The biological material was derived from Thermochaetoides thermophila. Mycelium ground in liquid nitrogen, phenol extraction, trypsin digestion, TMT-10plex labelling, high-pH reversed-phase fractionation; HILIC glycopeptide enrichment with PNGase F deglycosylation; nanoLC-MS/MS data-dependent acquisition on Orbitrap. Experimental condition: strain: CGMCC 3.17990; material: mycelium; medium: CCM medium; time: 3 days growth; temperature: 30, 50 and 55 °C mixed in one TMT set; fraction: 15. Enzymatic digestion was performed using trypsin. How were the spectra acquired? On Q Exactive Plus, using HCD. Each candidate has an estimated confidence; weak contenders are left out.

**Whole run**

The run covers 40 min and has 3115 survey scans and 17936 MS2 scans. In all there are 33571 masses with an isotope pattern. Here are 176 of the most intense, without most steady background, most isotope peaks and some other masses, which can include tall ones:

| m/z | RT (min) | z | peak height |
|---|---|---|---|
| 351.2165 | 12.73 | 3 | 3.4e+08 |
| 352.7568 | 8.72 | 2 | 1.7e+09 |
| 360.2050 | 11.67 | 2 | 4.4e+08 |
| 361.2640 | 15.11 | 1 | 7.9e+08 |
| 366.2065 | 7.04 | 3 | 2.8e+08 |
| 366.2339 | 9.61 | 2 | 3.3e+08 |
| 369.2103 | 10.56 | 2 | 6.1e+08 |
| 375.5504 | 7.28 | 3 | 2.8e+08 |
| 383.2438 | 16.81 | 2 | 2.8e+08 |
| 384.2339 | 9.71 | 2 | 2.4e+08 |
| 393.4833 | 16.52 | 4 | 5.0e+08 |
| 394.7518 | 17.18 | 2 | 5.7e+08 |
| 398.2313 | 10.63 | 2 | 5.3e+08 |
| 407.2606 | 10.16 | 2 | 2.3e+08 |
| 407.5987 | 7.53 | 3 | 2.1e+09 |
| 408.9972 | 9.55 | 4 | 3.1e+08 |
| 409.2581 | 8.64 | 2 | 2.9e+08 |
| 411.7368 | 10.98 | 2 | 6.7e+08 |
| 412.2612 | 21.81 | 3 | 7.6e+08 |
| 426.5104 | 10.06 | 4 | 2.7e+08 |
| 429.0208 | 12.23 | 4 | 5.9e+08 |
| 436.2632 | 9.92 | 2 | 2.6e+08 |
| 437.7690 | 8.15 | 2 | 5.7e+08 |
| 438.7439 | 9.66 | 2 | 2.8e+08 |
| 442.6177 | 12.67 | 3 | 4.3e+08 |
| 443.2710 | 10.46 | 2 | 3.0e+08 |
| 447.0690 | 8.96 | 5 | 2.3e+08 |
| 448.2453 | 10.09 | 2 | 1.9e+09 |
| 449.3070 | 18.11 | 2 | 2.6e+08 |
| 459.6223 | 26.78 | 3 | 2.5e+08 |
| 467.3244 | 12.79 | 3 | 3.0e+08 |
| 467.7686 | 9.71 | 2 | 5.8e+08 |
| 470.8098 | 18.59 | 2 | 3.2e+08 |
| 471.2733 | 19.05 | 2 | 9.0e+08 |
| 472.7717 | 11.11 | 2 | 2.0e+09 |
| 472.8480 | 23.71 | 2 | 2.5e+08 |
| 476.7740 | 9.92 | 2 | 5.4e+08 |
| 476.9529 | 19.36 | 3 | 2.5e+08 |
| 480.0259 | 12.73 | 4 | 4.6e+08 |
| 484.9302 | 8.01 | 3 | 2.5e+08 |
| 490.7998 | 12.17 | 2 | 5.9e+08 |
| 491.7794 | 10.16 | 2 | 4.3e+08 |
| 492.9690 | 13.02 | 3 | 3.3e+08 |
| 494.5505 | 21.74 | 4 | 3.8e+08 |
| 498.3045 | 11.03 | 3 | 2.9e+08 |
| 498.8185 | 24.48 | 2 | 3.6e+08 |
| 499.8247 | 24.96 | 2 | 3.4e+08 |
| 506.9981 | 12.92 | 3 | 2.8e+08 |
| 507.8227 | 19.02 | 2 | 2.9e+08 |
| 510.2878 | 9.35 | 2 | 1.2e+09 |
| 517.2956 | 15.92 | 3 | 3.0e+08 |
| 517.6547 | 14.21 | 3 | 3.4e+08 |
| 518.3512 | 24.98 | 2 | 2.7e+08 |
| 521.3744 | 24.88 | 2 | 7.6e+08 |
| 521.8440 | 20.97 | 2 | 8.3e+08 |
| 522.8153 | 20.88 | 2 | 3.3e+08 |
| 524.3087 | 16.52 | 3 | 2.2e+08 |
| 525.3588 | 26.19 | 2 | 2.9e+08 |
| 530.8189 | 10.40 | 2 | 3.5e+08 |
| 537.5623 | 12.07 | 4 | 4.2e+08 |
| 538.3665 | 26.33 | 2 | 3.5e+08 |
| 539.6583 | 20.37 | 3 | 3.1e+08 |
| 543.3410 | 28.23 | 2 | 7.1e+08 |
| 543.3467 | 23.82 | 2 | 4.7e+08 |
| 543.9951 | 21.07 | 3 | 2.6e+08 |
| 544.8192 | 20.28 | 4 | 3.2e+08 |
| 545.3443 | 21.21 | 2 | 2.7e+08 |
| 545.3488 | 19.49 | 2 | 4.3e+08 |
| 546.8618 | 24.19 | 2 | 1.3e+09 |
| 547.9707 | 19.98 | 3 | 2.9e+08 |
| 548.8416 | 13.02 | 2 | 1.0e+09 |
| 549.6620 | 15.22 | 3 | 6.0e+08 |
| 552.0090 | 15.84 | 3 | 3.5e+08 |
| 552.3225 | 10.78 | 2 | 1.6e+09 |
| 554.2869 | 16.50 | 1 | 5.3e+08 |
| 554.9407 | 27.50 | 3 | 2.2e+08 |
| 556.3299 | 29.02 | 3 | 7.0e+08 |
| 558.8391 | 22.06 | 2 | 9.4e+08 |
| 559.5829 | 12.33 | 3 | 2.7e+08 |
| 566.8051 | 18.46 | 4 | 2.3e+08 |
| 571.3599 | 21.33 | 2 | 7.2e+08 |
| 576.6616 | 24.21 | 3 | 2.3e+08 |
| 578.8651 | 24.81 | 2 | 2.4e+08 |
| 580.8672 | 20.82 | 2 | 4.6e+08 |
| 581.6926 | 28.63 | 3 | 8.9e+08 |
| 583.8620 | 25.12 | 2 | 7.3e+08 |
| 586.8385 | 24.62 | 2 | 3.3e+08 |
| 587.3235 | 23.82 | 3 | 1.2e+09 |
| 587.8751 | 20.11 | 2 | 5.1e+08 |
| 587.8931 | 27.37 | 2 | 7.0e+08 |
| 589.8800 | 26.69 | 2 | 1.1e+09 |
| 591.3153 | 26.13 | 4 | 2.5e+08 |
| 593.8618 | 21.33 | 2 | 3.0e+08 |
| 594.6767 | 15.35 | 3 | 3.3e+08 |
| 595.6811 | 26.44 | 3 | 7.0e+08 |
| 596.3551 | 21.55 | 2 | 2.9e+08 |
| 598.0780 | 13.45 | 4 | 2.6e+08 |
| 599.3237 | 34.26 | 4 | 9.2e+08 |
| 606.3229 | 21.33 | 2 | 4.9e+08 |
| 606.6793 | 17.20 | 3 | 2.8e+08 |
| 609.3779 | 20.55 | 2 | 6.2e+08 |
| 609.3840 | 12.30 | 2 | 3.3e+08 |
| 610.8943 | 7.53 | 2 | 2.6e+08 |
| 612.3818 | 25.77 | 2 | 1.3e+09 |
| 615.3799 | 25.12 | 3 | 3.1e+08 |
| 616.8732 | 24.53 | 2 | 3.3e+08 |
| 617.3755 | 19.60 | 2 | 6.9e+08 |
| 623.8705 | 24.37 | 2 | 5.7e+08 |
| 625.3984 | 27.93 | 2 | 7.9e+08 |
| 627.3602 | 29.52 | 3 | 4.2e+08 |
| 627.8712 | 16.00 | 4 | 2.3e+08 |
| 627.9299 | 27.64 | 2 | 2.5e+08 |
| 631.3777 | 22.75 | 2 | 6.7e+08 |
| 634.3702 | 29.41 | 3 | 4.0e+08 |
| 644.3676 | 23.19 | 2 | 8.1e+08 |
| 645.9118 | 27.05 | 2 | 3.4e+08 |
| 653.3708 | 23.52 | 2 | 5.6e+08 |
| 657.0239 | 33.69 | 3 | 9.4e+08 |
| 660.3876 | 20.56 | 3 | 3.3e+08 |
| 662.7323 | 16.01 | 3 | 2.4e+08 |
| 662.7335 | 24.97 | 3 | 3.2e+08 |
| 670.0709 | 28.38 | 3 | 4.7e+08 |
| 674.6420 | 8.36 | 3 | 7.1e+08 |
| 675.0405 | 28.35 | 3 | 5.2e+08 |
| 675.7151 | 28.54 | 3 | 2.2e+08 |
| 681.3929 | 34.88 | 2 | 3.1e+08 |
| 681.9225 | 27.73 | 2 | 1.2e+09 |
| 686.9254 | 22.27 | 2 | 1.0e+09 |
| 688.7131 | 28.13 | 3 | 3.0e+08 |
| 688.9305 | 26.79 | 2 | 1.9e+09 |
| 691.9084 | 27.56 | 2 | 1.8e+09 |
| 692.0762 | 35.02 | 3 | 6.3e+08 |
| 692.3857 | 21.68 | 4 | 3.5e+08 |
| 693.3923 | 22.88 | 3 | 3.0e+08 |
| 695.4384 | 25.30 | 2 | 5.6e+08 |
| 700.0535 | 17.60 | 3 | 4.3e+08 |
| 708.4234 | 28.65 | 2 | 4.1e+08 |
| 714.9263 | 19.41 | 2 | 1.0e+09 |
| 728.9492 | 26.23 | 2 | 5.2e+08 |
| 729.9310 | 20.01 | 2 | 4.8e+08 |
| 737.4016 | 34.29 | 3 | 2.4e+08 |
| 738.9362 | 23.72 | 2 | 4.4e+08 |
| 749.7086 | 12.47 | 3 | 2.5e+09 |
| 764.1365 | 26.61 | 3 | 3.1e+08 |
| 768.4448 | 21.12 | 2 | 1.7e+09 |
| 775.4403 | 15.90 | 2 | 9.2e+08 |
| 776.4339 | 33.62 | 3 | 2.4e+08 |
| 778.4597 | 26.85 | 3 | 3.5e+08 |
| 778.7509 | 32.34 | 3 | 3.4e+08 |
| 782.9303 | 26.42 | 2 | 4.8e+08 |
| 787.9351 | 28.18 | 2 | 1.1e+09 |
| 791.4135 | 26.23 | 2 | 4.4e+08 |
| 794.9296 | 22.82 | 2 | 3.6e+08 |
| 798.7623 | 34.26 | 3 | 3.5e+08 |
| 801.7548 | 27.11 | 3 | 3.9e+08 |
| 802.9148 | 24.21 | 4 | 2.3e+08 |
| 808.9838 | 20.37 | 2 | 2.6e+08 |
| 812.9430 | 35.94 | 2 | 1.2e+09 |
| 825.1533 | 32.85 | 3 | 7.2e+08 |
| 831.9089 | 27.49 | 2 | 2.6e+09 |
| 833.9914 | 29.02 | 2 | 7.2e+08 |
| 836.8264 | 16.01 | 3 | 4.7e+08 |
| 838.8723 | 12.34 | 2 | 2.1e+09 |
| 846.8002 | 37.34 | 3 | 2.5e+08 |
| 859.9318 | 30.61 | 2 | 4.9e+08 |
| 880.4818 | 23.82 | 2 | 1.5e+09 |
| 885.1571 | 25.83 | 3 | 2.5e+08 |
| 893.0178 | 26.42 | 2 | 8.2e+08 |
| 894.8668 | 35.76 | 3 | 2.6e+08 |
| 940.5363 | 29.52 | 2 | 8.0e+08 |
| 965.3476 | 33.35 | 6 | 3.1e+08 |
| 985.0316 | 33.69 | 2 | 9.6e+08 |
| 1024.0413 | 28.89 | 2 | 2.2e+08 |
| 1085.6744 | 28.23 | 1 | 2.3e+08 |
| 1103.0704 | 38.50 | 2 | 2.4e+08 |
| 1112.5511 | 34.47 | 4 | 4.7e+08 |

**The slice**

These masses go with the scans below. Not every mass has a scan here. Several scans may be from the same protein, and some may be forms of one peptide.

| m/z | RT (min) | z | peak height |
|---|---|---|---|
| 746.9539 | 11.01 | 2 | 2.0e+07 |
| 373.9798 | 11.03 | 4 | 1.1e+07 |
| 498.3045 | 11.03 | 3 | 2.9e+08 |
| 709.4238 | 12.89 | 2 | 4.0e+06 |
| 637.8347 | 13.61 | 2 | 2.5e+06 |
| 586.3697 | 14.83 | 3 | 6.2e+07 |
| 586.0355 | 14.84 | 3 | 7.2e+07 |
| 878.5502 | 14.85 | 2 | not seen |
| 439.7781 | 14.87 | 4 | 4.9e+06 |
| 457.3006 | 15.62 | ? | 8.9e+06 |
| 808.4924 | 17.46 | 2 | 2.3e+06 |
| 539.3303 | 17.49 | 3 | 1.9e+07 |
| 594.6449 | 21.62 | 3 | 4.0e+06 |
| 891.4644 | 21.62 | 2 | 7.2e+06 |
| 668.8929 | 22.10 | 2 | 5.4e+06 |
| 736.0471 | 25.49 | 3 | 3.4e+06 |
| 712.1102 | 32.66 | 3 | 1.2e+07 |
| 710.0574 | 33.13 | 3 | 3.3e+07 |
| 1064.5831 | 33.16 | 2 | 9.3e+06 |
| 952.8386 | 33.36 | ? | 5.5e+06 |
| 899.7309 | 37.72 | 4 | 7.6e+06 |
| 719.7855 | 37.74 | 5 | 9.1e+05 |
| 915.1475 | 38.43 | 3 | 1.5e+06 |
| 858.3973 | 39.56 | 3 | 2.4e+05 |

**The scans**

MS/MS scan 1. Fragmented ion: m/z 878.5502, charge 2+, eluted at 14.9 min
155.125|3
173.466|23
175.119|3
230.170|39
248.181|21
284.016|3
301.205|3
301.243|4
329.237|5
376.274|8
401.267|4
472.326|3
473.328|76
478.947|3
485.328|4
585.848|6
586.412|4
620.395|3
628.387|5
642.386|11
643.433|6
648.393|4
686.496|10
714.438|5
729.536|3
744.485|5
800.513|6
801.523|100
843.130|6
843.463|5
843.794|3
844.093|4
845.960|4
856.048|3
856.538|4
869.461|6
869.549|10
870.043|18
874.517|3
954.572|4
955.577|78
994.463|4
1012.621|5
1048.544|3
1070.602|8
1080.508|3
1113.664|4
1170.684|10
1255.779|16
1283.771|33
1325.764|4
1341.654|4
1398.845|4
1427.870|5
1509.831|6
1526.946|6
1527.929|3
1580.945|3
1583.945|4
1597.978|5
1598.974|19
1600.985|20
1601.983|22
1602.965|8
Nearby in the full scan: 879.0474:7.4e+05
What each peak is:
ion	m/z
y_1 +K[+229.1629]	376.27
y_2 +P	473.33
y_3 +L	586.41
y_4 +G	643.43
y_5 +T	744.49
y_7 +PN	955.58
y_8 +D	1070.60
y_9 +K[+229.1629]	1427.87
y_9++	714.44
b_1 +[+229.1629]-V	329.24
b_2 +K[+229.1629]	686.50
b_3 +D	801.52
b_5 +PN	1012.62
b_6 +T	1113.66
b_7 +G	1170.68
b_7++	585.85
b_8 +L	1283.77
b_8++	642.39
a_1	301.24
a_8	1255.78
precursor-H2O++	869.55
precursor-NH3++	870.04
cleaved tag	230.17
Sequence: [+229.1629]-VK[+229.1629]DPNTGLPK[+229.1629] (prob. 0.99)

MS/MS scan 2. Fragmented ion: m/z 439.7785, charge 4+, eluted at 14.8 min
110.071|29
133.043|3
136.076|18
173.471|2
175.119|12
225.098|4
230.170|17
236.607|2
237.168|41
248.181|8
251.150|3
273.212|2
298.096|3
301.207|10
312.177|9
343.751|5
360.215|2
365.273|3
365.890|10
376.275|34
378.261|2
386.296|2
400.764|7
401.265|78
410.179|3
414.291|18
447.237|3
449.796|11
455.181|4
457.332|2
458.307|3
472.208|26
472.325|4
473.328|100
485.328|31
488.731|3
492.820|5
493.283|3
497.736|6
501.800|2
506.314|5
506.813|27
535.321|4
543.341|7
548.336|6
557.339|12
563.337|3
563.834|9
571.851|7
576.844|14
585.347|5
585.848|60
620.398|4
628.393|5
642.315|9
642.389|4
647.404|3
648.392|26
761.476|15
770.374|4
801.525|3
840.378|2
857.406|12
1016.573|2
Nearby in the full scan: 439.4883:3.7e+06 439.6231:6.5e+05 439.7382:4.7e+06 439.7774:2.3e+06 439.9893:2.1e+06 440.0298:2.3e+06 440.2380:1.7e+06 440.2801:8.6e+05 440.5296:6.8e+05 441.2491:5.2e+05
The same neutral mass as scan 1, in a different charge state and at about the same time. Shared peaks include scan 1's b_3, b_7++, b_8++, y_1 and y_2.
What each peak is:
ion	m/z
y_1 +K[+229.1629]	376.28
y_2 +P	473.33
y_2++	237.17
b_2++ +[+229.1629]-VK[+229.1629]	343.75
b_3 +D	801.53
b_3++	401.27
b_4++ +P	449.80
b_5++ +N	506.81
b_6++ +T	557.34
b_7++ +G	585.85
b_8++ +L	642.39
b_6-H2O++	548.34
b_7-H2O++	576.84
cleaved tag	230.17
Sequence: [+229.1629]-VK[+229.1629]DPNTGLPK[+229.1629] (prob. 0.99)
Another precursor seems to contribute: [+229.1629]-ALAYIHSQGIC[+57.0215]HR/4 at m/z 439.49, with y_1 175.12, y_2 312.18, b_2 414.29, y_3 472.21, b_3 485.33, y_5 642.32, b_4 648.39, b_5 761.48, y_6 770.37, y_7 857.41

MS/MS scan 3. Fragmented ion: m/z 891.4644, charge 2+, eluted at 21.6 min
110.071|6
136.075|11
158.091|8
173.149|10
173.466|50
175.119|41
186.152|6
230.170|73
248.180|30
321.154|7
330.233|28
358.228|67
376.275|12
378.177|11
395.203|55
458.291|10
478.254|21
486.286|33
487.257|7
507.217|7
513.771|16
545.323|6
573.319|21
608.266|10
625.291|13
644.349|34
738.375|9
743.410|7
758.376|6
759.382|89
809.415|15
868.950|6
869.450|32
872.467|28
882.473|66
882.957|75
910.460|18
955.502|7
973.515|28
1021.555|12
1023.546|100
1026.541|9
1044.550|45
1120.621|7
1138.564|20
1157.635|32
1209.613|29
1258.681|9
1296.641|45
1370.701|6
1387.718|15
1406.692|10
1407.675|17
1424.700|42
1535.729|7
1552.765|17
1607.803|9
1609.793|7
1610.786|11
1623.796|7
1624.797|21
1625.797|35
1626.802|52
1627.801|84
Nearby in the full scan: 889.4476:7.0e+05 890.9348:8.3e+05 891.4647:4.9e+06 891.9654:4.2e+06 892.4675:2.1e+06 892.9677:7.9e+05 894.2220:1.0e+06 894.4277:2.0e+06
What each peak is:
ion	m/z
y_1 +R	175.12
y_3 +GY	395.20
y_5 +TE	625.29
y_6 +I	738.38
y_7 +A	809.42
y_8 +T	910.46
y_9 +L	1023.55
y_10 +D	1138.56
y_11 +A	1209.61
y_12 +S	1296.64
y_13 +Q	1424.70
b_1 +[+229.1629]-Q	358.23
b_2 +Q	486.29
b_3 +S	573.32
b_4 +A	644.35
b_5 +D	759.38
b_6 +L	872.47
b_7 +T	973.52
b_8 +A	1044.55
b_9 +I	1157.64
b_10 +T	1258.68
b_11 +E	1387.72
b_13 +GY	1607.80
y_1-NH3	158.09
y_2-NH3	321.15
y_3-NH3	378.18
y_4-NH3	507.22
y_5-NH3	608.27
y_13-H2O	1406.69
y_13-NH3	1407.68
b_7-H2O	955.50
b_8-H2O	1026.54
b_11-NH3	1370.70
a_1	330.23
a_2	458.29
a_3	545.32
precursor-NH3++	882.96
imm. Y	136.08
cleaved tag	230.17
Sequence: [+229.1629]-QQSADLTAITEGYR (prob. 0.99)

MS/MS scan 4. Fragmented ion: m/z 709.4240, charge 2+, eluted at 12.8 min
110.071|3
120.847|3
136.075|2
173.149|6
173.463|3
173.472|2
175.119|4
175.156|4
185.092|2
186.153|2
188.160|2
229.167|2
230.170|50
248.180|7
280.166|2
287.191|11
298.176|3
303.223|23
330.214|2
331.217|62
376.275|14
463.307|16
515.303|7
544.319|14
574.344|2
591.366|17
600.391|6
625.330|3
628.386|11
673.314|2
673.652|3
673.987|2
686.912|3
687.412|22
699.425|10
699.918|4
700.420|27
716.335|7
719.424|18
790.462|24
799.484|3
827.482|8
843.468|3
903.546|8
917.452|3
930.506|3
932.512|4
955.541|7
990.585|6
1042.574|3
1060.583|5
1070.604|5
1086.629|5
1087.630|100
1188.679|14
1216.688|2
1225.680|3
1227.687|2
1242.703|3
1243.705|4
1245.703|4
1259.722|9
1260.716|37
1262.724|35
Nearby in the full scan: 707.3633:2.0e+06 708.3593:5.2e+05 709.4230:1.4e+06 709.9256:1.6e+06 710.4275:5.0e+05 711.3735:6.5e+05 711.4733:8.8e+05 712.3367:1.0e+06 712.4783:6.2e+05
What each peak is:
ion	m/z
y_1 +K[+229.1629]	376.28
y_2 +S	463.31
y_3 +Q	591.37
y_4 +Q	719.42
y_5 +A	790.46
y_6 +L	903.55
y_7 +S	990.59
y_8 +P	1087.63
y_8++	544.32
b_1 +[+229.1629]-T	331.22
b_3 +PS	515.30
b_4 +L	628.39
b_5 +A	699.43
b_6 +Q	827.48
b_7 +Q	955.54
b_8 +S	1042.57
y_3-NH3	574.34
y_8-NH3	1070.60
a_1	303.22
a_4	600.39
a_6	799.48
precursor-H2O++	700.42
int. PS	185.09
int. PSL-H2O	280.17
int. PSL	298.18
int. PSLAQQ	625.33
cleaved tag	230.17
Sequence: [+229.1629]-TPSLAQQSK[+229.1629] (prob. 0.99)

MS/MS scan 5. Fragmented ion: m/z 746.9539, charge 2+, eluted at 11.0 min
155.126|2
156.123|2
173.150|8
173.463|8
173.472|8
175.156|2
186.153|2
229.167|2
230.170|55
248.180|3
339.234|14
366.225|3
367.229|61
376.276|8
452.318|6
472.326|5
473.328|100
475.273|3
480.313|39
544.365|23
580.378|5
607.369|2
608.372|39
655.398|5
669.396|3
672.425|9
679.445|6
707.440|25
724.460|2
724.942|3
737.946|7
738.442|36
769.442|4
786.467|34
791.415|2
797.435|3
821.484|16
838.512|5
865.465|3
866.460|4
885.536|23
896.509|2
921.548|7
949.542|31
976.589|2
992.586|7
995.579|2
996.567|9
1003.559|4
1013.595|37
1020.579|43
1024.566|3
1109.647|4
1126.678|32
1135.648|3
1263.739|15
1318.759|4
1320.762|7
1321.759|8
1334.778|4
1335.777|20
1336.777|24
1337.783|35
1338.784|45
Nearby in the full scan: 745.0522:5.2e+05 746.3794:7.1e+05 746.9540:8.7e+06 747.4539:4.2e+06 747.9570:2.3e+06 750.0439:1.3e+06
What each peak is:
ion	m/z
y_1 +K[+229.1629]	376.28
y_2 +P	473.33
y_3 +A	544.37
y_4 +Q	672.43
y_5 +N	786.47
y_6 +V	885.54
y_7 +Q	1013.60
y_8 +I	1126.68
b_1 +[+229.1629]-H	367.23
b_2 +I	480.31
b_3 +Q	608.37
b_4 +V	707.44
b_5 +N	821.48
b_6 +Q	949.54
b_6++	475.27
b_7 +A	1020.58
y_4-NH3	655.40
y_5-NH3	769.44
y_7-NH3	996.57
y_8-NH3	1109.65
b_7-NH3	1003.56
a_1	339.23
a_2	452.32
a_3	580.38
a_4	679.45
a_6	921.55
a_7	992.59
precursor-H2O++	737.95
precursor-NH3++	738.44
cleaved tag	230.17
Sequence: [+229.1629]-HIQVNQAPK[+229.1629] (prob. 0.99)

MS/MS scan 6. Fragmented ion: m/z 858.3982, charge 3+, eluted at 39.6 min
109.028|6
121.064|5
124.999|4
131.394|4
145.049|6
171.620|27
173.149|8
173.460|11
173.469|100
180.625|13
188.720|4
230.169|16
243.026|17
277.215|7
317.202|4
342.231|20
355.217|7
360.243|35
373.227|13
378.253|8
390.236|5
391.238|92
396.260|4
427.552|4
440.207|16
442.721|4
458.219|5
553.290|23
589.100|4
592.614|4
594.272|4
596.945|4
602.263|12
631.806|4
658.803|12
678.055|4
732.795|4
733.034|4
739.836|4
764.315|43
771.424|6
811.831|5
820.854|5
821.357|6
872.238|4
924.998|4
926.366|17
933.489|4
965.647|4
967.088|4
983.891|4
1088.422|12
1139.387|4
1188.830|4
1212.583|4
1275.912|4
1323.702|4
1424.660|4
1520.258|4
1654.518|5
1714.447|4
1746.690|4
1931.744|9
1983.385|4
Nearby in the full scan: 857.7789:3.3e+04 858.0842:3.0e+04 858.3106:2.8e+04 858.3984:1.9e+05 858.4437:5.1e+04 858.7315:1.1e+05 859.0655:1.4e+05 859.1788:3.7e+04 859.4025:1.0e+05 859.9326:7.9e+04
What each peak is: none
Sequence: no reliable match

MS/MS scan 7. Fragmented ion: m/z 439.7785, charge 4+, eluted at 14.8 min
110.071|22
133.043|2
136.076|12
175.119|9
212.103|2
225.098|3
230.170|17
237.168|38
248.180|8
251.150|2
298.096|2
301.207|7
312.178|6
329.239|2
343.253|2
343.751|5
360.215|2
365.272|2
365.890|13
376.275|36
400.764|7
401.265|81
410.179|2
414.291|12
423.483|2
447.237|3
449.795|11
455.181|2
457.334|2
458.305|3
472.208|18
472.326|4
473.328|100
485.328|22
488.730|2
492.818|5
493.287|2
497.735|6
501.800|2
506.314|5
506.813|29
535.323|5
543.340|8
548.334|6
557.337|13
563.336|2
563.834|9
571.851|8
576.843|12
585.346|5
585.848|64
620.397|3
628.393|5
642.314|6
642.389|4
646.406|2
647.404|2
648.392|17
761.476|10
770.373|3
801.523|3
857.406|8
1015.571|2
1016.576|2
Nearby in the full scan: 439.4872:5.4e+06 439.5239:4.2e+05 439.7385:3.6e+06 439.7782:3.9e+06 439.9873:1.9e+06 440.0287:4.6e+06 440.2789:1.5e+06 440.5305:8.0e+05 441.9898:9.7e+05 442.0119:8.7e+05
Same precursor as scan 2 and at about the same time. Shared peaks include that scan's b_4++, b_5++, b_6++, b_7++, b_8++, y_1, y_2 and y_2++.
What each peak is:
ion	m/z
y_1 +K[+229.1629]	376.28
y_2 +P	473.33
y_2++	237.17
b_1 +[+229.1629]-V	329.24
b_2++ +K[+229.1629]	343.75
b_3 +D	801.52
b_3++	401.27
b_4++ +P	449.80
b_5++ +N	506.81
b_6++ +T	557.34
b_7++ +G	585.85
b_8++ +L	642.39
b_6-H2O++	548.33
b_7-H2O++	576.84
int. PN	212.10
cleaved tag	230.17
Sequence: [+229.1629]-VK[+229.1629]DPNTGLPK[+229.1629] (prob. 0.99)
Another precursor seems to contribute: [+229.1629]-ALAYIHSQGIC[+57.0215]HR/4 at m/z 439.49, with y_1 175.12, y_2 312.18, b_2 414.29, y_3 472.21, b_3 485.33, y_5 642.31, b_4 648.39, b_5 761.48, y_6 770.37, y_7 857.41

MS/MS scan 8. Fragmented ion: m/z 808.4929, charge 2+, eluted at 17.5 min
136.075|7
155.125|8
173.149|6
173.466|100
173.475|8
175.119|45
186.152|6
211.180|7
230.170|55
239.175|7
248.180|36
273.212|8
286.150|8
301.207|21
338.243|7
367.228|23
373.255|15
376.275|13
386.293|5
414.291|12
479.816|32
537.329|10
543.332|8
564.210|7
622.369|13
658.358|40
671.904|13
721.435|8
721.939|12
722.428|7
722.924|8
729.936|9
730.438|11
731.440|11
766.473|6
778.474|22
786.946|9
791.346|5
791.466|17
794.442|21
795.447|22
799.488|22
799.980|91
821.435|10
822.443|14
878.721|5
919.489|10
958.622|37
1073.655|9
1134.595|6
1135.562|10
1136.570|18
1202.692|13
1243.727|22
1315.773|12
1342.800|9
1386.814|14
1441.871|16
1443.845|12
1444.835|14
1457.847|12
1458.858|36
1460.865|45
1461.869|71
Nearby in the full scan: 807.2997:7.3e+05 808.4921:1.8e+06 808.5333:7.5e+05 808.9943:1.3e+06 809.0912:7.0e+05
What each peak is:
ion	m/z
y_1 +R	175.12
y_3 +VV	373.26
y_6 +K[+229.1629]VE	958.62
y_6++	479.82
y_7 +D	1073.66
y_7++	537.33
y_8 +E	1202.69
y_9 +I	1315.77
b_1 +[+229.1629]-A	301.21
b_2 +I	414.29
b_3 +E	543.33
b_4 +D	658.36
b_7 +K[+229.1629]VE	1243.73
b_7++	622.37
b_8 +V	1342.80
b_8++	671.90
b_9 +V	1441.87
b_9++	721.44
a_1	273.21
a_2	386.29
precursor-H2O++	799.49
precursor-NH3++	799.98
cleaved tag	230.17
b_9++ isotope	721.94
Sequence: [+229.1629]-AIEDK[+229.1629]VEVVR (prob. 0.99)

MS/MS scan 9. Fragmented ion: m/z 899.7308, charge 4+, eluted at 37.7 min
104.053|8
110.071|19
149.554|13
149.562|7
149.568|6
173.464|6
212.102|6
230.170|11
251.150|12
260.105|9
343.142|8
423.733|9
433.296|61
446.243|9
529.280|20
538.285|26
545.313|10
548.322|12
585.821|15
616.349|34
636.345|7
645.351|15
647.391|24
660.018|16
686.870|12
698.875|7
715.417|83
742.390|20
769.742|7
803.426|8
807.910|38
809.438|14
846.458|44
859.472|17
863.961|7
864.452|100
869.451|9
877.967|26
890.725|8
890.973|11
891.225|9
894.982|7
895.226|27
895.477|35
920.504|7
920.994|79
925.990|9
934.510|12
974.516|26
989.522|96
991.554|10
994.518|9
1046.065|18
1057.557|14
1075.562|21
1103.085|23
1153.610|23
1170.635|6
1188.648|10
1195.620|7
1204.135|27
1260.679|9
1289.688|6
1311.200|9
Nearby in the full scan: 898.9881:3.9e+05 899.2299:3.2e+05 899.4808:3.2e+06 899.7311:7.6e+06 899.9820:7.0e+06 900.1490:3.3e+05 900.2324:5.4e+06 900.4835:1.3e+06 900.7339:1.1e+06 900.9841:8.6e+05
What each peak is:
ion	m/z
y_2 +GK[+229.1629]	433.30
y_3 +N[+0.9840]	548.32
y_4 +V	647.39
y_6 +PD	859.47
y_10++	698.88
y_11++ +S	742.39
y_12++ +M	807.91
y_13++ +L	864.45
y_14++ +L	920.99
y_15++ +H	989.52
y_15+++	660.02
y_16++ +I	1046.07
y_17++ +N	1103.09
y_18++ +T	1153.61
y_19++ +T	1204.14
y_20++ +L	1260.68
y_21++ +T	1311.20
b_2 +[+229.1629]-SE	446.24
b_3 +V	545.31
b_4 +A	616.35
b_5 +V	715.42
b_6 +M	846.46
b_7 +Q	974.52
b_8 +T	1075.56
b_9 +L	1188.65
b_10 +T	1289.69
b_14++	877.97
b_15++ +L	934.51
y_19-NH3++	1195.62
b_8-H2O	1057.56
b_9-H2O	1170.64
b_14-NH3++	869.45
b_15-NH3++	925.99
precursor-H2O++++	894.98
precursor-NH3++++	895.23
int. IH	251.15
int. MQ	260.11
imm. M	104.05
imm. H	110.07
cleaved tag	230.17
precursor-NH3++++ isotope	895.48
Sequence: [+229.1629]-SEVAVMQTLTTNIHLLMSAFYRPDVN[+0.9840]GK[+229.1629] via the M+1 peak (prob. 0.90)

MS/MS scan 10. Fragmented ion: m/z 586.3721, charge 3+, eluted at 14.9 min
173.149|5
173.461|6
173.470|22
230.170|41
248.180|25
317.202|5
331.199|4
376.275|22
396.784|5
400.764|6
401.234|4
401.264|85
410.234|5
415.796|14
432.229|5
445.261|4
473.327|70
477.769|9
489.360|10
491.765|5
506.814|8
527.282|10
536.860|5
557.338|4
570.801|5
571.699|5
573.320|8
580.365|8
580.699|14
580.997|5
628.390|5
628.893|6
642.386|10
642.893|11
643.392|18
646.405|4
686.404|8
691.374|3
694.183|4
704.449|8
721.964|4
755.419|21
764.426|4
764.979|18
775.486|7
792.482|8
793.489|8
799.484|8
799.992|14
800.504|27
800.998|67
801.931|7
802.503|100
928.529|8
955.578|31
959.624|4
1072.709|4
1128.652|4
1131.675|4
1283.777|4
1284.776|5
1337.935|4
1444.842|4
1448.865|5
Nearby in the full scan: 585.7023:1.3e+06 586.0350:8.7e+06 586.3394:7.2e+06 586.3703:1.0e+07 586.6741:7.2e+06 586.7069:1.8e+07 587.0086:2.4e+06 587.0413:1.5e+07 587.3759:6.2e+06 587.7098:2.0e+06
What each peak is:
ion	m/z
y_1 +K[+229.1629]	376.28
y_2 +P	473.33
y_7	955.58
b_3++ +[+229.1629]-VK[+229.1629]D	401.26
b_5++ +PN	506.81
b_6++ +T	557.34
b_8 +GL	1283.78
b_8++	642.39
precursor-NH3+++	580.37
cleaved tag	230.17
precursor-NH3+++ isotope	580.70
b_8++ isotope	642.89
b_8 isotope	1284.78
Sequence: [+229.1629]-VK[+229.1629]DPNTGLPK[+229.1629] via the M+1 peak (prob. 0.95)

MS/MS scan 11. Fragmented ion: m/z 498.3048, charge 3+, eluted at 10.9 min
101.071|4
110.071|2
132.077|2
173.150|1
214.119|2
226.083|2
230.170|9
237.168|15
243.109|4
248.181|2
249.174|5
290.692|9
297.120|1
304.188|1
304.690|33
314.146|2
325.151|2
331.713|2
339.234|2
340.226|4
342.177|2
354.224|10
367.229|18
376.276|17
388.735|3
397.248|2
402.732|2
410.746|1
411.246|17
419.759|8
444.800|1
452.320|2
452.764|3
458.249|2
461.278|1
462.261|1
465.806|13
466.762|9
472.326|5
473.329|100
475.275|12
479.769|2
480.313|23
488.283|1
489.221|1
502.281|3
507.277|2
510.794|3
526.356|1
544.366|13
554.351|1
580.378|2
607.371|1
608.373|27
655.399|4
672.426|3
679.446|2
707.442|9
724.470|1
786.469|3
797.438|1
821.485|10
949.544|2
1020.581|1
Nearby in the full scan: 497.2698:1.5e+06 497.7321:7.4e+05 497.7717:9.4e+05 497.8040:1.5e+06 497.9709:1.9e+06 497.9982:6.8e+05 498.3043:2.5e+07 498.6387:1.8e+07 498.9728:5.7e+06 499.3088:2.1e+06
Same neutral mass as scan 5, at another charge and at about the same time. The peaks in common include scan 5's b_6, b_6++, b_7, y_1, y_2, y_3, y_4 and y_5.
What each peak is:
ion	m/z
y_1 +K[+229.1629]	376.28
y_2 +P	473.33
y_2++	237.17
y_3 +A	544.37
y_4 +Q	672.43
y_5 +N	786.47
b_1 +[+229.1629]-H	367.23
b_2 +I	480.31
b_3 +Q	608.37
b_3++	304.69
b_4 +V	707.44
b_4++	354.22
b_5 +N	821.49
b_5++	411.25
b_6 +Q	949.54
b_6++	475.28
b_7 +A	1020.58
b_7++	510.79
y_3-H2O	526.36
y_4-NH3	655.40
b_5-NH3++	402.73
b_6-NH3++	466.76
b_7-NH3++	502.28
a_1	339.23
a_2	452.32
a_3	580.38
a_4	679.45
int. VN	214.12
int. NQ	243.11
int. NQA	314.15
int. QVN	342.18
imm. Q	101.07
imm. H	110.07
cleaved tag	230.17
Sequence: [+229.1629]-HIQVNQAPK[+229.1629] (prob. 0.99)

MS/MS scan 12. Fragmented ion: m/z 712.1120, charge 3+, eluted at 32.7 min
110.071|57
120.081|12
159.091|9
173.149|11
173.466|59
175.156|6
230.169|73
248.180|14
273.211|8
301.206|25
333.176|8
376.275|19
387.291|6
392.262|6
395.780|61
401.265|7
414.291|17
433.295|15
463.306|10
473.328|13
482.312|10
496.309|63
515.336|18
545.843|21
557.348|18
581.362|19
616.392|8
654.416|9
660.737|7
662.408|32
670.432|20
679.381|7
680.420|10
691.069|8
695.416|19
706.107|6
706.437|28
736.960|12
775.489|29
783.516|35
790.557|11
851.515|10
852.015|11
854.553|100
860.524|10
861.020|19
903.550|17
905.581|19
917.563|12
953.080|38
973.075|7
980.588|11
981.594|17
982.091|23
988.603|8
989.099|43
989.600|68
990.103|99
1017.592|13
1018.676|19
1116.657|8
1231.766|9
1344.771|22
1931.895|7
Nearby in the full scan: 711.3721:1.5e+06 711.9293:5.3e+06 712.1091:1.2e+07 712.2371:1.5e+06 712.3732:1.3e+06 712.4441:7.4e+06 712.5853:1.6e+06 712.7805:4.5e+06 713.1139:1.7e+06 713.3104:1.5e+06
What each peak is:
ion	m/z
y_1 +K[+229.1629]	376.28
y_3 +D[+57.0215]K[+229.1629]	905.58
y_6 +NVI	1231.77
y_6++	616.39
y_7++ +Q	680.42
y_8++ +L	736.96
y_10++ +TF	861.02
y_11++ +L	917.56
b_1 +[+229.1629]-A	301.21
b_2 +L	414.29
b_3 +T	515.34
b_4 +F	662.41
b_5 +L	775.49
b_6 +Q	903.55
b_7 +N	1017.59
b_8 +V	1116.66
y_10-H2O++	852.02
a_1	273.21
a_7	989.60
precursor-H2O+++	706.11
precursor-NH3+++	706.44
imm. F	120.08
cleaved tag	230.17
Sequence: [+229.1629]-ALTFLQNVID[+57.0215]K[+229.1629]K[+229.1629] (prob. 0.90)

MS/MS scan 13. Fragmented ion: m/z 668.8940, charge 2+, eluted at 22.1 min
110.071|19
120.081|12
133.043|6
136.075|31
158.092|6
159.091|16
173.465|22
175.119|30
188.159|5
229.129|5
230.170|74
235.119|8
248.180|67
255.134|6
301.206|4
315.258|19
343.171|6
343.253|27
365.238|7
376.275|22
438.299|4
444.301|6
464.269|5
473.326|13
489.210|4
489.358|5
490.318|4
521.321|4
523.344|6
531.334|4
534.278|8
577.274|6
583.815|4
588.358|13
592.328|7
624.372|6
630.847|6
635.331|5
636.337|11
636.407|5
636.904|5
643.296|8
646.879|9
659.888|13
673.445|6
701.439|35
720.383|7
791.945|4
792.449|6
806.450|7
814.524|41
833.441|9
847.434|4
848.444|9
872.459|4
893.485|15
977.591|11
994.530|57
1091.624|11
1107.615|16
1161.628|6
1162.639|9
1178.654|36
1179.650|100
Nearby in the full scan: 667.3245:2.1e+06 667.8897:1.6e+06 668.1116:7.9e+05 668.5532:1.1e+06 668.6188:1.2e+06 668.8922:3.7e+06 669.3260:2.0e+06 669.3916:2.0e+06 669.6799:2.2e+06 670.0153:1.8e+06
What each peak is:
ion	m/z
y_1 +R	175.12
y_7	806.45
y_8 +S	893.49
y_9 +T	994.53
b_1 +[+229.1629]-I	343.25
b_2 +T	444.30
b_3 +S	531.33
b_4 +G	588.36
b_5 +I	701.44
b_6 +L	814.52
b_7 +Y	977.59
b_8 +N	1091.62
y_1-NH3	158.09
y_2-NH3	229.13
y_3-NH3	343.17
a_1	315.26
a_5	673.45
precursor-H2O++	659.89
imm. Y	136.08
cleaved tag	230.17
Sequence: [+229.1629]-ITSGILYNAR (prob. 0.99)

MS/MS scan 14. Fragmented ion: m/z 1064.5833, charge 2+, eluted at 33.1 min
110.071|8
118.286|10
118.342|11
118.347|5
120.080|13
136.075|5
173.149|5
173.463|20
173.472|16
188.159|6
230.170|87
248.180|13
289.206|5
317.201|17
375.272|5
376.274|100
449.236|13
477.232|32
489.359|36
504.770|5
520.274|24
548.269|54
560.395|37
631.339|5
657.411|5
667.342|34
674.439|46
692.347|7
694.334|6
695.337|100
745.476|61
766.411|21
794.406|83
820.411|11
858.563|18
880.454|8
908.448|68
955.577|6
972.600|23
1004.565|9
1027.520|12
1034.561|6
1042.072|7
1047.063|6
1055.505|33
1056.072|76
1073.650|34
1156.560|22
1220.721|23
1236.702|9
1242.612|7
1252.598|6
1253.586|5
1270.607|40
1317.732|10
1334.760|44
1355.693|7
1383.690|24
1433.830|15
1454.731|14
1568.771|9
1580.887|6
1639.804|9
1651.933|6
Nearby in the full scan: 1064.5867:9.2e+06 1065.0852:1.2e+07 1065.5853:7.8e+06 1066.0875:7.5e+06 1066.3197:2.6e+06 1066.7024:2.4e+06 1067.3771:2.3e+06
What each peak is:
ion	m/z
y_1 +K[+229.1629]	376.27
y_2 +I	489.36
y_3 +A	560.40
y_4 +N	674.44
y_5 +A	745.48
y_6 +I	858.56
y_7 +N	972.60
y_8 +T	1073.65
y_9 +F	1220.72
y_10 +N	1334.76
y_11 +V	1433.83
y_12 +F	1580.89
y_13 +A	1651.93
b_1 +[+229.1629]-S	317.20
b_2 +C[+57.0215]	477.23
b_3 +A	548.27
b_4 +F	695.34
b_5 +V	794.41
b_6 +N	908.45
b_8 +FT	1156.56
b_9 +N	1270.61
b_10 +I	1383.69
b_11 +A	1454.73
b_12 +N	1568.77
b_13 +A	1639.80
y_4-NH3	657.41
y_7-NH3	955.58
y_10-NH3	1317.73
b_9-H2O	1252.60
b_9-NH3	1253.59
a_1	289.21
a_2	449.24
a_3	520.27
a_4	667.34
a_5	766.41
a_6	880.45
a_9	1242.61
a_10	1355.69
precursor-NH3++	1056.07
imm. F	120.08
cleaved tag	230.17
Sequence: [+229.1629]-SC[+57.0215]AFVNFTNIANAIK[+229.1629] (prob. 0.99)

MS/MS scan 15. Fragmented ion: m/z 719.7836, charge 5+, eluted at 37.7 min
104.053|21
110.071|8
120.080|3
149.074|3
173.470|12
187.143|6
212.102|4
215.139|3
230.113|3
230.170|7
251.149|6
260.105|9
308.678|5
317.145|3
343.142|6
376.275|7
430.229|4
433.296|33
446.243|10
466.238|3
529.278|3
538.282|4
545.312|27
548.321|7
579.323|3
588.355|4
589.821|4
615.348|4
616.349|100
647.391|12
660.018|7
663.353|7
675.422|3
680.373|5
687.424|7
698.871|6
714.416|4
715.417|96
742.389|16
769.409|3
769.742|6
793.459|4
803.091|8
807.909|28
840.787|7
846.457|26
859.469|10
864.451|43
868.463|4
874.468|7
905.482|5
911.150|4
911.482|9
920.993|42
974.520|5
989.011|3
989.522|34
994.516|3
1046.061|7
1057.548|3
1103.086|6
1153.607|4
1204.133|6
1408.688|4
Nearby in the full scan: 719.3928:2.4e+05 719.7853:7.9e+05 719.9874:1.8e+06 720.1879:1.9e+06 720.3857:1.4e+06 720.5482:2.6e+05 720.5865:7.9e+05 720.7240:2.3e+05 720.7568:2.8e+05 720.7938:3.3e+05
What each peak is:
ion	m/z
y_1 +K[+229.1629]	376.28
y_2 +G	433.30
y_3 +N[+0.9840]	548.32
y_4 +V	647.39
y_6 +PD	859.47
y_8++ +YR	589.82
y_9++ +F	663.35
y_10++ +A	698.87
y_11++ +S	742.39
y_12++ +M	807.91
y_13++ +L	864.45
y_14++ +L	920.99
y_15++ +H	989.52
y_15+++	660.02
y_16++ +I	1046.06
y_17++ +N	1103.09
y_18++ +T	1153.61
y_18+++	769.41
y_19++ +T	1204.13
y_19+++	803.09
y_20+++ +L	840.79
y_21+++ +T	874.47
b_2 +[+229.1629]-SE	446.24
b_3 +V	545.31
b_4 +A	616.35
b_5 +V	715.42
b_6 +M	846.46
b_7 +Q	974.52
b_8-H2O	1057.55
a_4	588.36
a_5	687.42
int. TL-CO	187.14
int. QT-H2O	212.10
int. TL	215.14
int. QT	230.11
int. IH	251.15
int. MQ	260.11
int. TTN	317.15
int. LTTN	430.23
int. TNIH	466.24
imm. M	104.05
imm. H	110.07
imm. F	120.08
cleaved tag	230.17
y_18+++ isotope	769.74
Sequence: [+229.1629]-SEVAVMQTLTTNIHLLMSAFYRPDVN[+0.9840]GK[+229.1629] (prob. 0.99)

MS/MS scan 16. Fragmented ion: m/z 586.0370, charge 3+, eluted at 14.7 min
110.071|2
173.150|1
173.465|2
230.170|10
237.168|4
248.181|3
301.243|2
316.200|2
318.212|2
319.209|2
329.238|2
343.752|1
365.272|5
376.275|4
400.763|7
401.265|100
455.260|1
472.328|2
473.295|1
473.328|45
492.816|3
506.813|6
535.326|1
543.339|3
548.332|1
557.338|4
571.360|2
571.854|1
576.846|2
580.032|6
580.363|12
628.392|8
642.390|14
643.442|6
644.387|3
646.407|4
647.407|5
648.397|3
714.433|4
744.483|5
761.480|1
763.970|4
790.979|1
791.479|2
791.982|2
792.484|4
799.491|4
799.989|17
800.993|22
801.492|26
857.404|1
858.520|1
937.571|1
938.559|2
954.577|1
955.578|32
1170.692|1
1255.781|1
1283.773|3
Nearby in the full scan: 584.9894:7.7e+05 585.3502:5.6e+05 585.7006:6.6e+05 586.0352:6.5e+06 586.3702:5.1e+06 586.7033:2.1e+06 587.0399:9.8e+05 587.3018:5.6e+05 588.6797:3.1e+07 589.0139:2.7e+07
Same neutral mass as scan 1, in a different charge state and at about the same time. Shared peaks include that scan's b_7, b_8, b_8++, y_1, y_2, y_5, y_7 and y_9++.
What each peak is:
ion	m/z
y_1 +K[+229.1629]	376.28
y_2 +P	473.33
y_2++	237.17
y_5 +TGL	744.48
y_6 +N	858.52
y_7 +P	955.58
y_9++ +K[+229.1629]D	714.43
b_1 +[+229.1629]-V	329.24
b_2++ +K[+229.1629]	343.75
b_3++ +D	401.27
b_5++ +PN	506.81
b_6++ +T	557.34
b_7 +G	1170.69
b_8 +L	1283.77
b_8++	642.39
y_7-H2O	937.57
y_7-NH3	938.56
b_6-H2O++	548.33
b_7-H2O++	576.85
a_1	301.24
a_8	1255.78
precursor-H2O+++	580.03
precursor-NH3+++	580.36
int. K[+229.1629]D	473.30
cleaved tag	230.17
Sequence: [+229.1629]-VK[+229.1629]DPNTGLPK[+229.1629] (prob. 0.99)

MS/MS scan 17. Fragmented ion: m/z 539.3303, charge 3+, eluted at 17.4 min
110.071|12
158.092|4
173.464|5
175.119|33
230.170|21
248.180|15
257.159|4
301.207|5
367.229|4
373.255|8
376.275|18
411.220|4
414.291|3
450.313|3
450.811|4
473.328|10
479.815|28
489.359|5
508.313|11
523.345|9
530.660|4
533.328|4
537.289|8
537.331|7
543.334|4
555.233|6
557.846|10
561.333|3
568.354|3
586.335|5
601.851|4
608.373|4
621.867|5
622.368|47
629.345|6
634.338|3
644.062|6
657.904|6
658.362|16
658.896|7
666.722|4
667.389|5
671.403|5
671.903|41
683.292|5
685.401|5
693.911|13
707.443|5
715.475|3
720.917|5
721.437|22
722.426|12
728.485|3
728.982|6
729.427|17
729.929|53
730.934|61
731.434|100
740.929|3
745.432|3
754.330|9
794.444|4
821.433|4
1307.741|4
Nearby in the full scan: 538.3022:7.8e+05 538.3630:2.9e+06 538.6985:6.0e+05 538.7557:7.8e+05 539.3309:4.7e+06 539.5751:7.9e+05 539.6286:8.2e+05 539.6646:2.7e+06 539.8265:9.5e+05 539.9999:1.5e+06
Same neutral mass as scan 8, in a different charge state and at about the same time. Shared peaks include that scan's b_4, b_7++, b_8++, b_9++, y_1, y_3, y_6++ and y_7++.
What each peak is:
ion	m/z
y_1 +R	175.12
y_3 +VV	373.26
y_6++ +K[+229.1629]VE	479.82
y_7++ +D	537.33
y_8++ +E	601.85
b_1 +[+229.1629]-A	301.21
b_2 +I	414.29
b_3 +E	543.33
b_4 +D	658.36
b_5++ +K[+229.1629]	508.31
b_6++ +V	557.85
b_7++ +E	622.37
b_8++ +V	671.90
b_9++ +V	721.44
y_1-NH3	158.09
y_2-NH3	257.16
precursor-H2O+++	533.33
cleaved tag	230.17
Sequence: [+229.1629]-AIEDK[+229.1629]VEVVR (prob. 0.99)

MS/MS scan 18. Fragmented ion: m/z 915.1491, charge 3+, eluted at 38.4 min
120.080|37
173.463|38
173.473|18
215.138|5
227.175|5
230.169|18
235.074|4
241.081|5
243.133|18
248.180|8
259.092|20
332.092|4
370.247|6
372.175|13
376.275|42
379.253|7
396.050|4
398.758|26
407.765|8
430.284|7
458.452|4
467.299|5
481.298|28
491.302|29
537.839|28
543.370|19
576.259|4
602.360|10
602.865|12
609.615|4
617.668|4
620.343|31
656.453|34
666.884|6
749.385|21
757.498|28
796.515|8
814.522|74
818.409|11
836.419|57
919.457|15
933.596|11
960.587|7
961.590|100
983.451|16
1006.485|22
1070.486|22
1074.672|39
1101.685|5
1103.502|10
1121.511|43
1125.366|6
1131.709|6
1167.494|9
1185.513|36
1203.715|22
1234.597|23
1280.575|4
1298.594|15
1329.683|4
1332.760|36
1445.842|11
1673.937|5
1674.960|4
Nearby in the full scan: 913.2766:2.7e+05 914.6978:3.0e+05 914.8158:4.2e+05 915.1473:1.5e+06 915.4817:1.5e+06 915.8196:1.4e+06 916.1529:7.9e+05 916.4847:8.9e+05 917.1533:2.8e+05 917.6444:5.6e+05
What each peak is:
ion	m/z
y_1 +K[+229.1629]	376.28
y_2 +D	491.30
y_3 +E	620.34
y_4 +E	749.39
y_5 +S	836.42
y_6 +M[+15.9949]	983.45
y_7 +S	1070.49
y_8 +D	1185.51
y_9 +L	1298.59
b_2 +[+229.1629]-SI	430.28
b_3 +L	543.37
b_4 +L	656.45
b_5 +T	757.50
b_6 +G	814.52
b_7 +F	961.59
b_8 +L	1074.67
b_9 +E	1203.72
b_10 +E	1332.76
b_11 +L	1445.84
b_13 +LD	1673.94
y_5-H2O	818.41
y_6-CH4SO	919.46
y_7-CH4SO	1006.49
y_8-CH4SO	1121.51
y_8-H2O	1167.49
y_9-CH4SO	1234.60
y_9-H2O	1280.58
b_6-H2O	796.52
a_7	933.60
int. LT	215.14
int. IL	227.18
int. SM[+15.9949]	235.07
int. EE-H2O	241.08
int. LE	243.13
int. EE	259.09
int. LEE	372.18
imm. F	120.08
cleaved tag	230.17
Sequence: [+229.1629]-SILLTGFLEELLDSM[+15.9949]SEEDK[+229.1629] (prob. 0.99)

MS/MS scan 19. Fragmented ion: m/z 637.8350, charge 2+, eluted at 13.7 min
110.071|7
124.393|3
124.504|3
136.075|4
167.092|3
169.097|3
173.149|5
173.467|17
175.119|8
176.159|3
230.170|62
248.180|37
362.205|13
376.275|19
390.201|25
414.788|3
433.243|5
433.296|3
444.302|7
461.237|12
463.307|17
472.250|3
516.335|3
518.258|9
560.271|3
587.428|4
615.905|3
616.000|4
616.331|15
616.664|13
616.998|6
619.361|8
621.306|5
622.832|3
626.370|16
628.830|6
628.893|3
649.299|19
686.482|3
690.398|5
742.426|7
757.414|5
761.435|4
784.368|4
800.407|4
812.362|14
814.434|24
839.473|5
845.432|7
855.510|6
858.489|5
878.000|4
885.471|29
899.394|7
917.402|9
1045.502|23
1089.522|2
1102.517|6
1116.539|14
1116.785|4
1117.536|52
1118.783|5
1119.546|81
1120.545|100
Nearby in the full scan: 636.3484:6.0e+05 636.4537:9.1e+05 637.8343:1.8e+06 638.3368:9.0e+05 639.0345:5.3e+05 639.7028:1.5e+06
What each peak is:
ion	m/z
y_1 +K[+229.1629]	376.28
y_2 +S	463.31
y_3 +Y	626.37
y_4 +M	757.41
y_5 +G	814.43
y_6 +A	885.47
b_1 +[+229.1629]-C[+57.0215]	390.20
b_2 +A	461.24
b_3 +G	518.26
b_4 +M	649.30
b_5 +Y	812.36
b_6 +S	899.39
a_1	362.21
a_2	433.24
a_4	621.31
a_5	784.37
precursor-H2O++	628.83
imm. Y	136.08
cleaved tag	230.17
Sequence: [+229.1629]-C[+57.0215]AGMYSK[+229.1629] (prob. 0.99)

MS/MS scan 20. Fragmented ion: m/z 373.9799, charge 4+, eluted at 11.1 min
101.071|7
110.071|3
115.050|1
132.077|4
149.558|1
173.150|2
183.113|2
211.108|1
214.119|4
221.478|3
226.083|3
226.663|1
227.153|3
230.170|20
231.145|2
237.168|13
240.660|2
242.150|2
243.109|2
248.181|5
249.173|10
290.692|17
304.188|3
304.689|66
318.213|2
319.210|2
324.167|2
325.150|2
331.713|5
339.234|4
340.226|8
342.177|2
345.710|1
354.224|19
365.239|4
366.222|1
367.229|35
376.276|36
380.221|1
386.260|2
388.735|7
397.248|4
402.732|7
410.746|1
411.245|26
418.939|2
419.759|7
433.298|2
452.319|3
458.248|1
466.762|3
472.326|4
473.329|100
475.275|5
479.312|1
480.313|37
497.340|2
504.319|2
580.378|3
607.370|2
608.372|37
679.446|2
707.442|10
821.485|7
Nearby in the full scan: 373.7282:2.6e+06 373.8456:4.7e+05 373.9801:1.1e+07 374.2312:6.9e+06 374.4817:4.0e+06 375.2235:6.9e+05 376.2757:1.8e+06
The same neutral mass as scan 11, in a different charge state and at about the same time. Recurring here: scan 11's b_4, b_4++, b_5, b_5++, b_6++, y_1, y_2 and y_2++.
What each peak is:
ion	m/z
y_1 +K[+229.1629]	376.28
y_2 +P	473.33
y_2++	237.17
b_1 +[+229.1629]-H	367.23
b_2 +I	480.31
b_2++	240.66
b_3 +Q	608.37
b_3++	304.69
b_4 +V	707.44
b_4++	354.22
b_5 +N	821.49
b_5++	411.25
b_6++ +Q	475.28
b_4-NH3++	345.71
b_5-NH3++	402.73
b_6-NH3++	466.76
a_1	339.23
a_2	452.32
a_3	580.38
a_4	679.45
int. VN	214.12
int. IQ	242.15
int. NQ	243.11
int. QVN	342.18
imm. Q	101.07
imm. H	110.07
cleaved tag	230.17
Sequence: [+229.1629]-HIQVNQAPK[+229.1629] (prob. 0.99)

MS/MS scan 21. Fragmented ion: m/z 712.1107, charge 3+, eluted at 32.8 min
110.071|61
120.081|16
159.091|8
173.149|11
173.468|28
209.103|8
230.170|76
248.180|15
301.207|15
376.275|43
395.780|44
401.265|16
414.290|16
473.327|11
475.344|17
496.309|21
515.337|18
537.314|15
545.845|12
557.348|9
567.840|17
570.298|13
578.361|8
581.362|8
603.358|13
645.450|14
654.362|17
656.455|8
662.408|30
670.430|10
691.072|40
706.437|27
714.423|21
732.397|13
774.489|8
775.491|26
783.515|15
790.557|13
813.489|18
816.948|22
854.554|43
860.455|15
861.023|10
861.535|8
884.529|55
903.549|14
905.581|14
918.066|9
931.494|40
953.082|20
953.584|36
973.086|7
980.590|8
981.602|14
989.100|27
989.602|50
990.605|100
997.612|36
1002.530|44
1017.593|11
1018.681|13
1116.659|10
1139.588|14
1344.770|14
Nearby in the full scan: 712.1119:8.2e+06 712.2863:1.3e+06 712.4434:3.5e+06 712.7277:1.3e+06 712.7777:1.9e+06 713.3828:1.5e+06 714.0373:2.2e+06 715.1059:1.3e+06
The same precursor as scan 12 and at about the same time. Shared peaks include scan 12's b_4, b_5, b_6, b_7, b_8, y_1, y_3 and y_10++.
What each peak is:
ion	m/z
y_1 +K[+229.1629]	376.28
y_3 +D[+57.0215]K[+229.1629]	905.58
y_10++	861.02
b_1 +[+229.1629]-A	301.21
b_2 +L	414.29
b_3 +T	515.34
b_4 +F	662.41
b_5 +L	775.49
b_6 +Q	903.55
b_7 +N	1017.59
b_8 +V	1116.66
a_7	989.60
precursor-NH3+++	706.44
imm. F	120.08
cleaved tag	230.17
Sequence: [+229.1629]-ALTFLQNVID[+57.0215]K[+229.1629]K[+229.1629] (prob. 0.90)

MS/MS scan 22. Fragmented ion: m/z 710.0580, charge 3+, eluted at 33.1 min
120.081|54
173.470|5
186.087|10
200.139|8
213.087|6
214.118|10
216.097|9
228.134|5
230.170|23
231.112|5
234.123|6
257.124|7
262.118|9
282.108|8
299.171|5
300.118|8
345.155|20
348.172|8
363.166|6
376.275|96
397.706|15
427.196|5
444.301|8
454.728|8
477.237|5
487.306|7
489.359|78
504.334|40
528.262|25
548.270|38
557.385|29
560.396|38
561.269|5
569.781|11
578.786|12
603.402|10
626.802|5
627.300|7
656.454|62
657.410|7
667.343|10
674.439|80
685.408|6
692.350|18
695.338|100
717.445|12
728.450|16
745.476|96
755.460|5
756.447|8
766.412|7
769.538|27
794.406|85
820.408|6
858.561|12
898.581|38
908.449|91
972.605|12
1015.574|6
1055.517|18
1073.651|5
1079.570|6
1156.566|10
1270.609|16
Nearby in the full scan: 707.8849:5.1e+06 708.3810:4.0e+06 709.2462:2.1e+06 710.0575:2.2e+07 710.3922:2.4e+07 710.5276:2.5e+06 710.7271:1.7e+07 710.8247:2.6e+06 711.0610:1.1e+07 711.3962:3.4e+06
Same neutral mass as scan 14, in a different charge state and at about the same time. Shared peaks include that scan's y_1, y_2, y_3, y_4, y_5, y_6, y_7 and y_8.
What each peak is:
ion	m/z
y_1 +K[+229.1629]	376.28
y_2 +I	489.36
y_3 +A	560.40
y_4 +N	674.44
y_5 +A	745.48
y_6 +I	858.56
y_7 +N	972.61
y_8 +T	1073.65
b_2 +[+229.1629]-SC[+57.0215]	477.24
b_3 +A	548.27
b_4 +F	695.34
b_5 +V	794.41
b_6 +N	908.45
b_7 +F	1055.52
b_8 +T	1156.57
b_9 +N	1270.61
y_4-NH3	657.41
y_5-NH3	728.45
a_4	667.34
a_5	766.41
int. AN	186.09
int. NI-CO	200.14
int. VN	214.12
int. TN	216.10
int. NI	228.13
int. NF-CO	234.12
int. ANA	257.12
int. NF	262.12
int. NIA	299.17
int. NFT-H2O	345.16
int. NFT	363.17
imm. F	120.08
cleaved tag	230.17
Sequence: [+229.1629]-SC[+57.0215]AFVNFTNIANAIK[+229.1629] (prob. 0.99)

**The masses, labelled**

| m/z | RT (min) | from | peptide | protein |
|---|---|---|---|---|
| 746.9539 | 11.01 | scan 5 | [+229.1629]-HIQVNQAPK[+229.1629] | Large ribosomal subunit protein uL22 (G0SGY1) |
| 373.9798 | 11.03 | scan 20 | [+229.1629]-HIQVNQAPK[+229.1629] | Large ribosomal subunit protein uL22 (G0SGY1) |
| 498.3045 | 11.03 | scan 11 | [+229.1629]-HIQVNQAPK[+229.1629] | Large ribosomal subunit protein uL22 (G0SGY1) |
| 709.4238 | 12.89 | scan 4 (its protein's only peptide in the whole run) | [+229.1629]-TPSLAQQSK[+229.1629] | M protein repeat protein (G0SGL6) (rests on one peptide) |
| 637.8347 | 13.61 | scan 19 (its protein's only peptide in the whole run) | [+229.1629]-C[+57.0215]AGMYSK[+229.1629] | Membrane protein (Ptm1)-like protein (G0SFH1) (rests on one peptide) |
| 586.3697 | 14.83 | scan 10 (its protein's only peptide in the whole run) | [+229.1629]-VK[+229.1629]DPNTGLPK[+229.1629] via the M+1 peak | Putative actin binding protein (G0SER2) (rests on one peptide) |
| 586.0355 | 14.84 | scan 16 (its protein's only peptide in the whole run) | [+229.1629]-VK[+229.1629]DPNTGLPK[+229.1629] | Putative actin binding protein (G0SER2) (rests on one peptide) |
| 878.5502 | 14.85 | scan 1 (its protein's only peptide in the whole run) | [+229.1629]-VK[+229.1629]DPNTGLPK[+229.1629] | Putative actin binding protein (G0SER2) (rests on one peptide) |
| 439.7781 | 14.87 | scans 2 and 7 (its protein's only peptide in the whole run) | [+229.1629]-VK[+229.1629]DPNTGLPK[+229.1629] | Putative actin binding protein (G0SER2) (rests on one peptide) |
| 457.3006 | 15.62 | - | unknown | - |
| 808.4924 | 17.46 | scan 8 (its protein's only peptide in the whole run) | [+229.1629]-AIEDK[+229.1629]VEVVR | K Homology domain-containing protein (G0RYV2) (rests on one peptide) |
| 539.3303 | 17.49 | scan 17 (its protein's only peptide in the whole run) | [+229.1629]-AIEDK[+229.1629]VEVVR | K Homology domain-containing protein (G0RYV2) (rests on one peptide) |
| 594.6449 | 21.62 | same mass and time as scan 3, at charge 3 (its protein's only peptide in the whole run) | [+229.1629]-QQSADLTAITEGYR | Uncharacterized protein (G0RZE8) (rests on one peptide) |
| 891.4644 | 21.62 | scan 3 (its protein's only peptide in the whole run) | [+229.1629]-QQSADLTAITEGYR | Uncharacterized protein (G0RZE8) (rests on one peptide) |
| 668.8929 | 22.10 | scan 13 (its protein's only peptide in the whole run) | [+229.1629]-ITSGILYNAR | alcohol O-acetyltransferase (G0SGI9) (rests on one peptide) |
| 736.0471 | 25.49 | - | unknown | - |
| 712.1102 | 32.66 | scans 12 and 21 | [+229.1629]-ALTFLQNVID[+57.0215]K[+229.1629]K[+229.1629] | Large ribosomal subunit protein uL22 (G0SGY1) |
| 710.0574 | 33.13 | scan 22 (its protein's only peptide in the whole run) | [+229.1629]-SC[+57.0215]AFVNFTNIANAIK[+229.1629] | RNA recognition motif-containing protein (G0SHG5) (rests on one peptide) |
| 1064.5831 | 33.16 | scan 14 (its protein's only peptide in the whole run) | [+229.1629]-SC[+57.0215]AFVNFTNIANAIK[+229.1629] | RNA recognition motif-containing protein (G0SHG5) (rests on one peptide) |
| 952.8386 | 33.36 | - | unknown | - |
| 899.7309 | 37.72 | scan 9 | [+229.1629]-SEVAVMQTLTTNIHLLMSAFYRPDVN[+0.9840]GK[+229.1629] via the M+1 peak | BNA5 |
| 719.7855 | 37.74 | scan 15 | [+229.1629]-SEVAVMQTLTTNIHLLMSAFYRPDVN[+0.9840]GK[+229.1629] | BNA5 |
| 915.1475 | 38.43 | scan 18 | [+229.1629]-SILLTGFLEELLDSM[+15.9949]SEEDK[+229.1629] | BNA5 |
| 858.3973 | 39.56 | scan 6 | unknown | - |

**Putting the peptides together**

- Scans 5, 11, 12, 20 and 21: 2 peptides of Large ribosomal subunit protein uL22 (CTHT_0067970, G0SGY1, Chaetomium thermophilum). These scans cover residues 44-55 and 116-124 of its 187 residues.
- Scans 9, 15 and 18: 2 peptides of Kynureninase (BNA5, G0S6V5, Chaetomium thermophilum). These scans cover residues 131-158 and 378-397 of its 476 residues.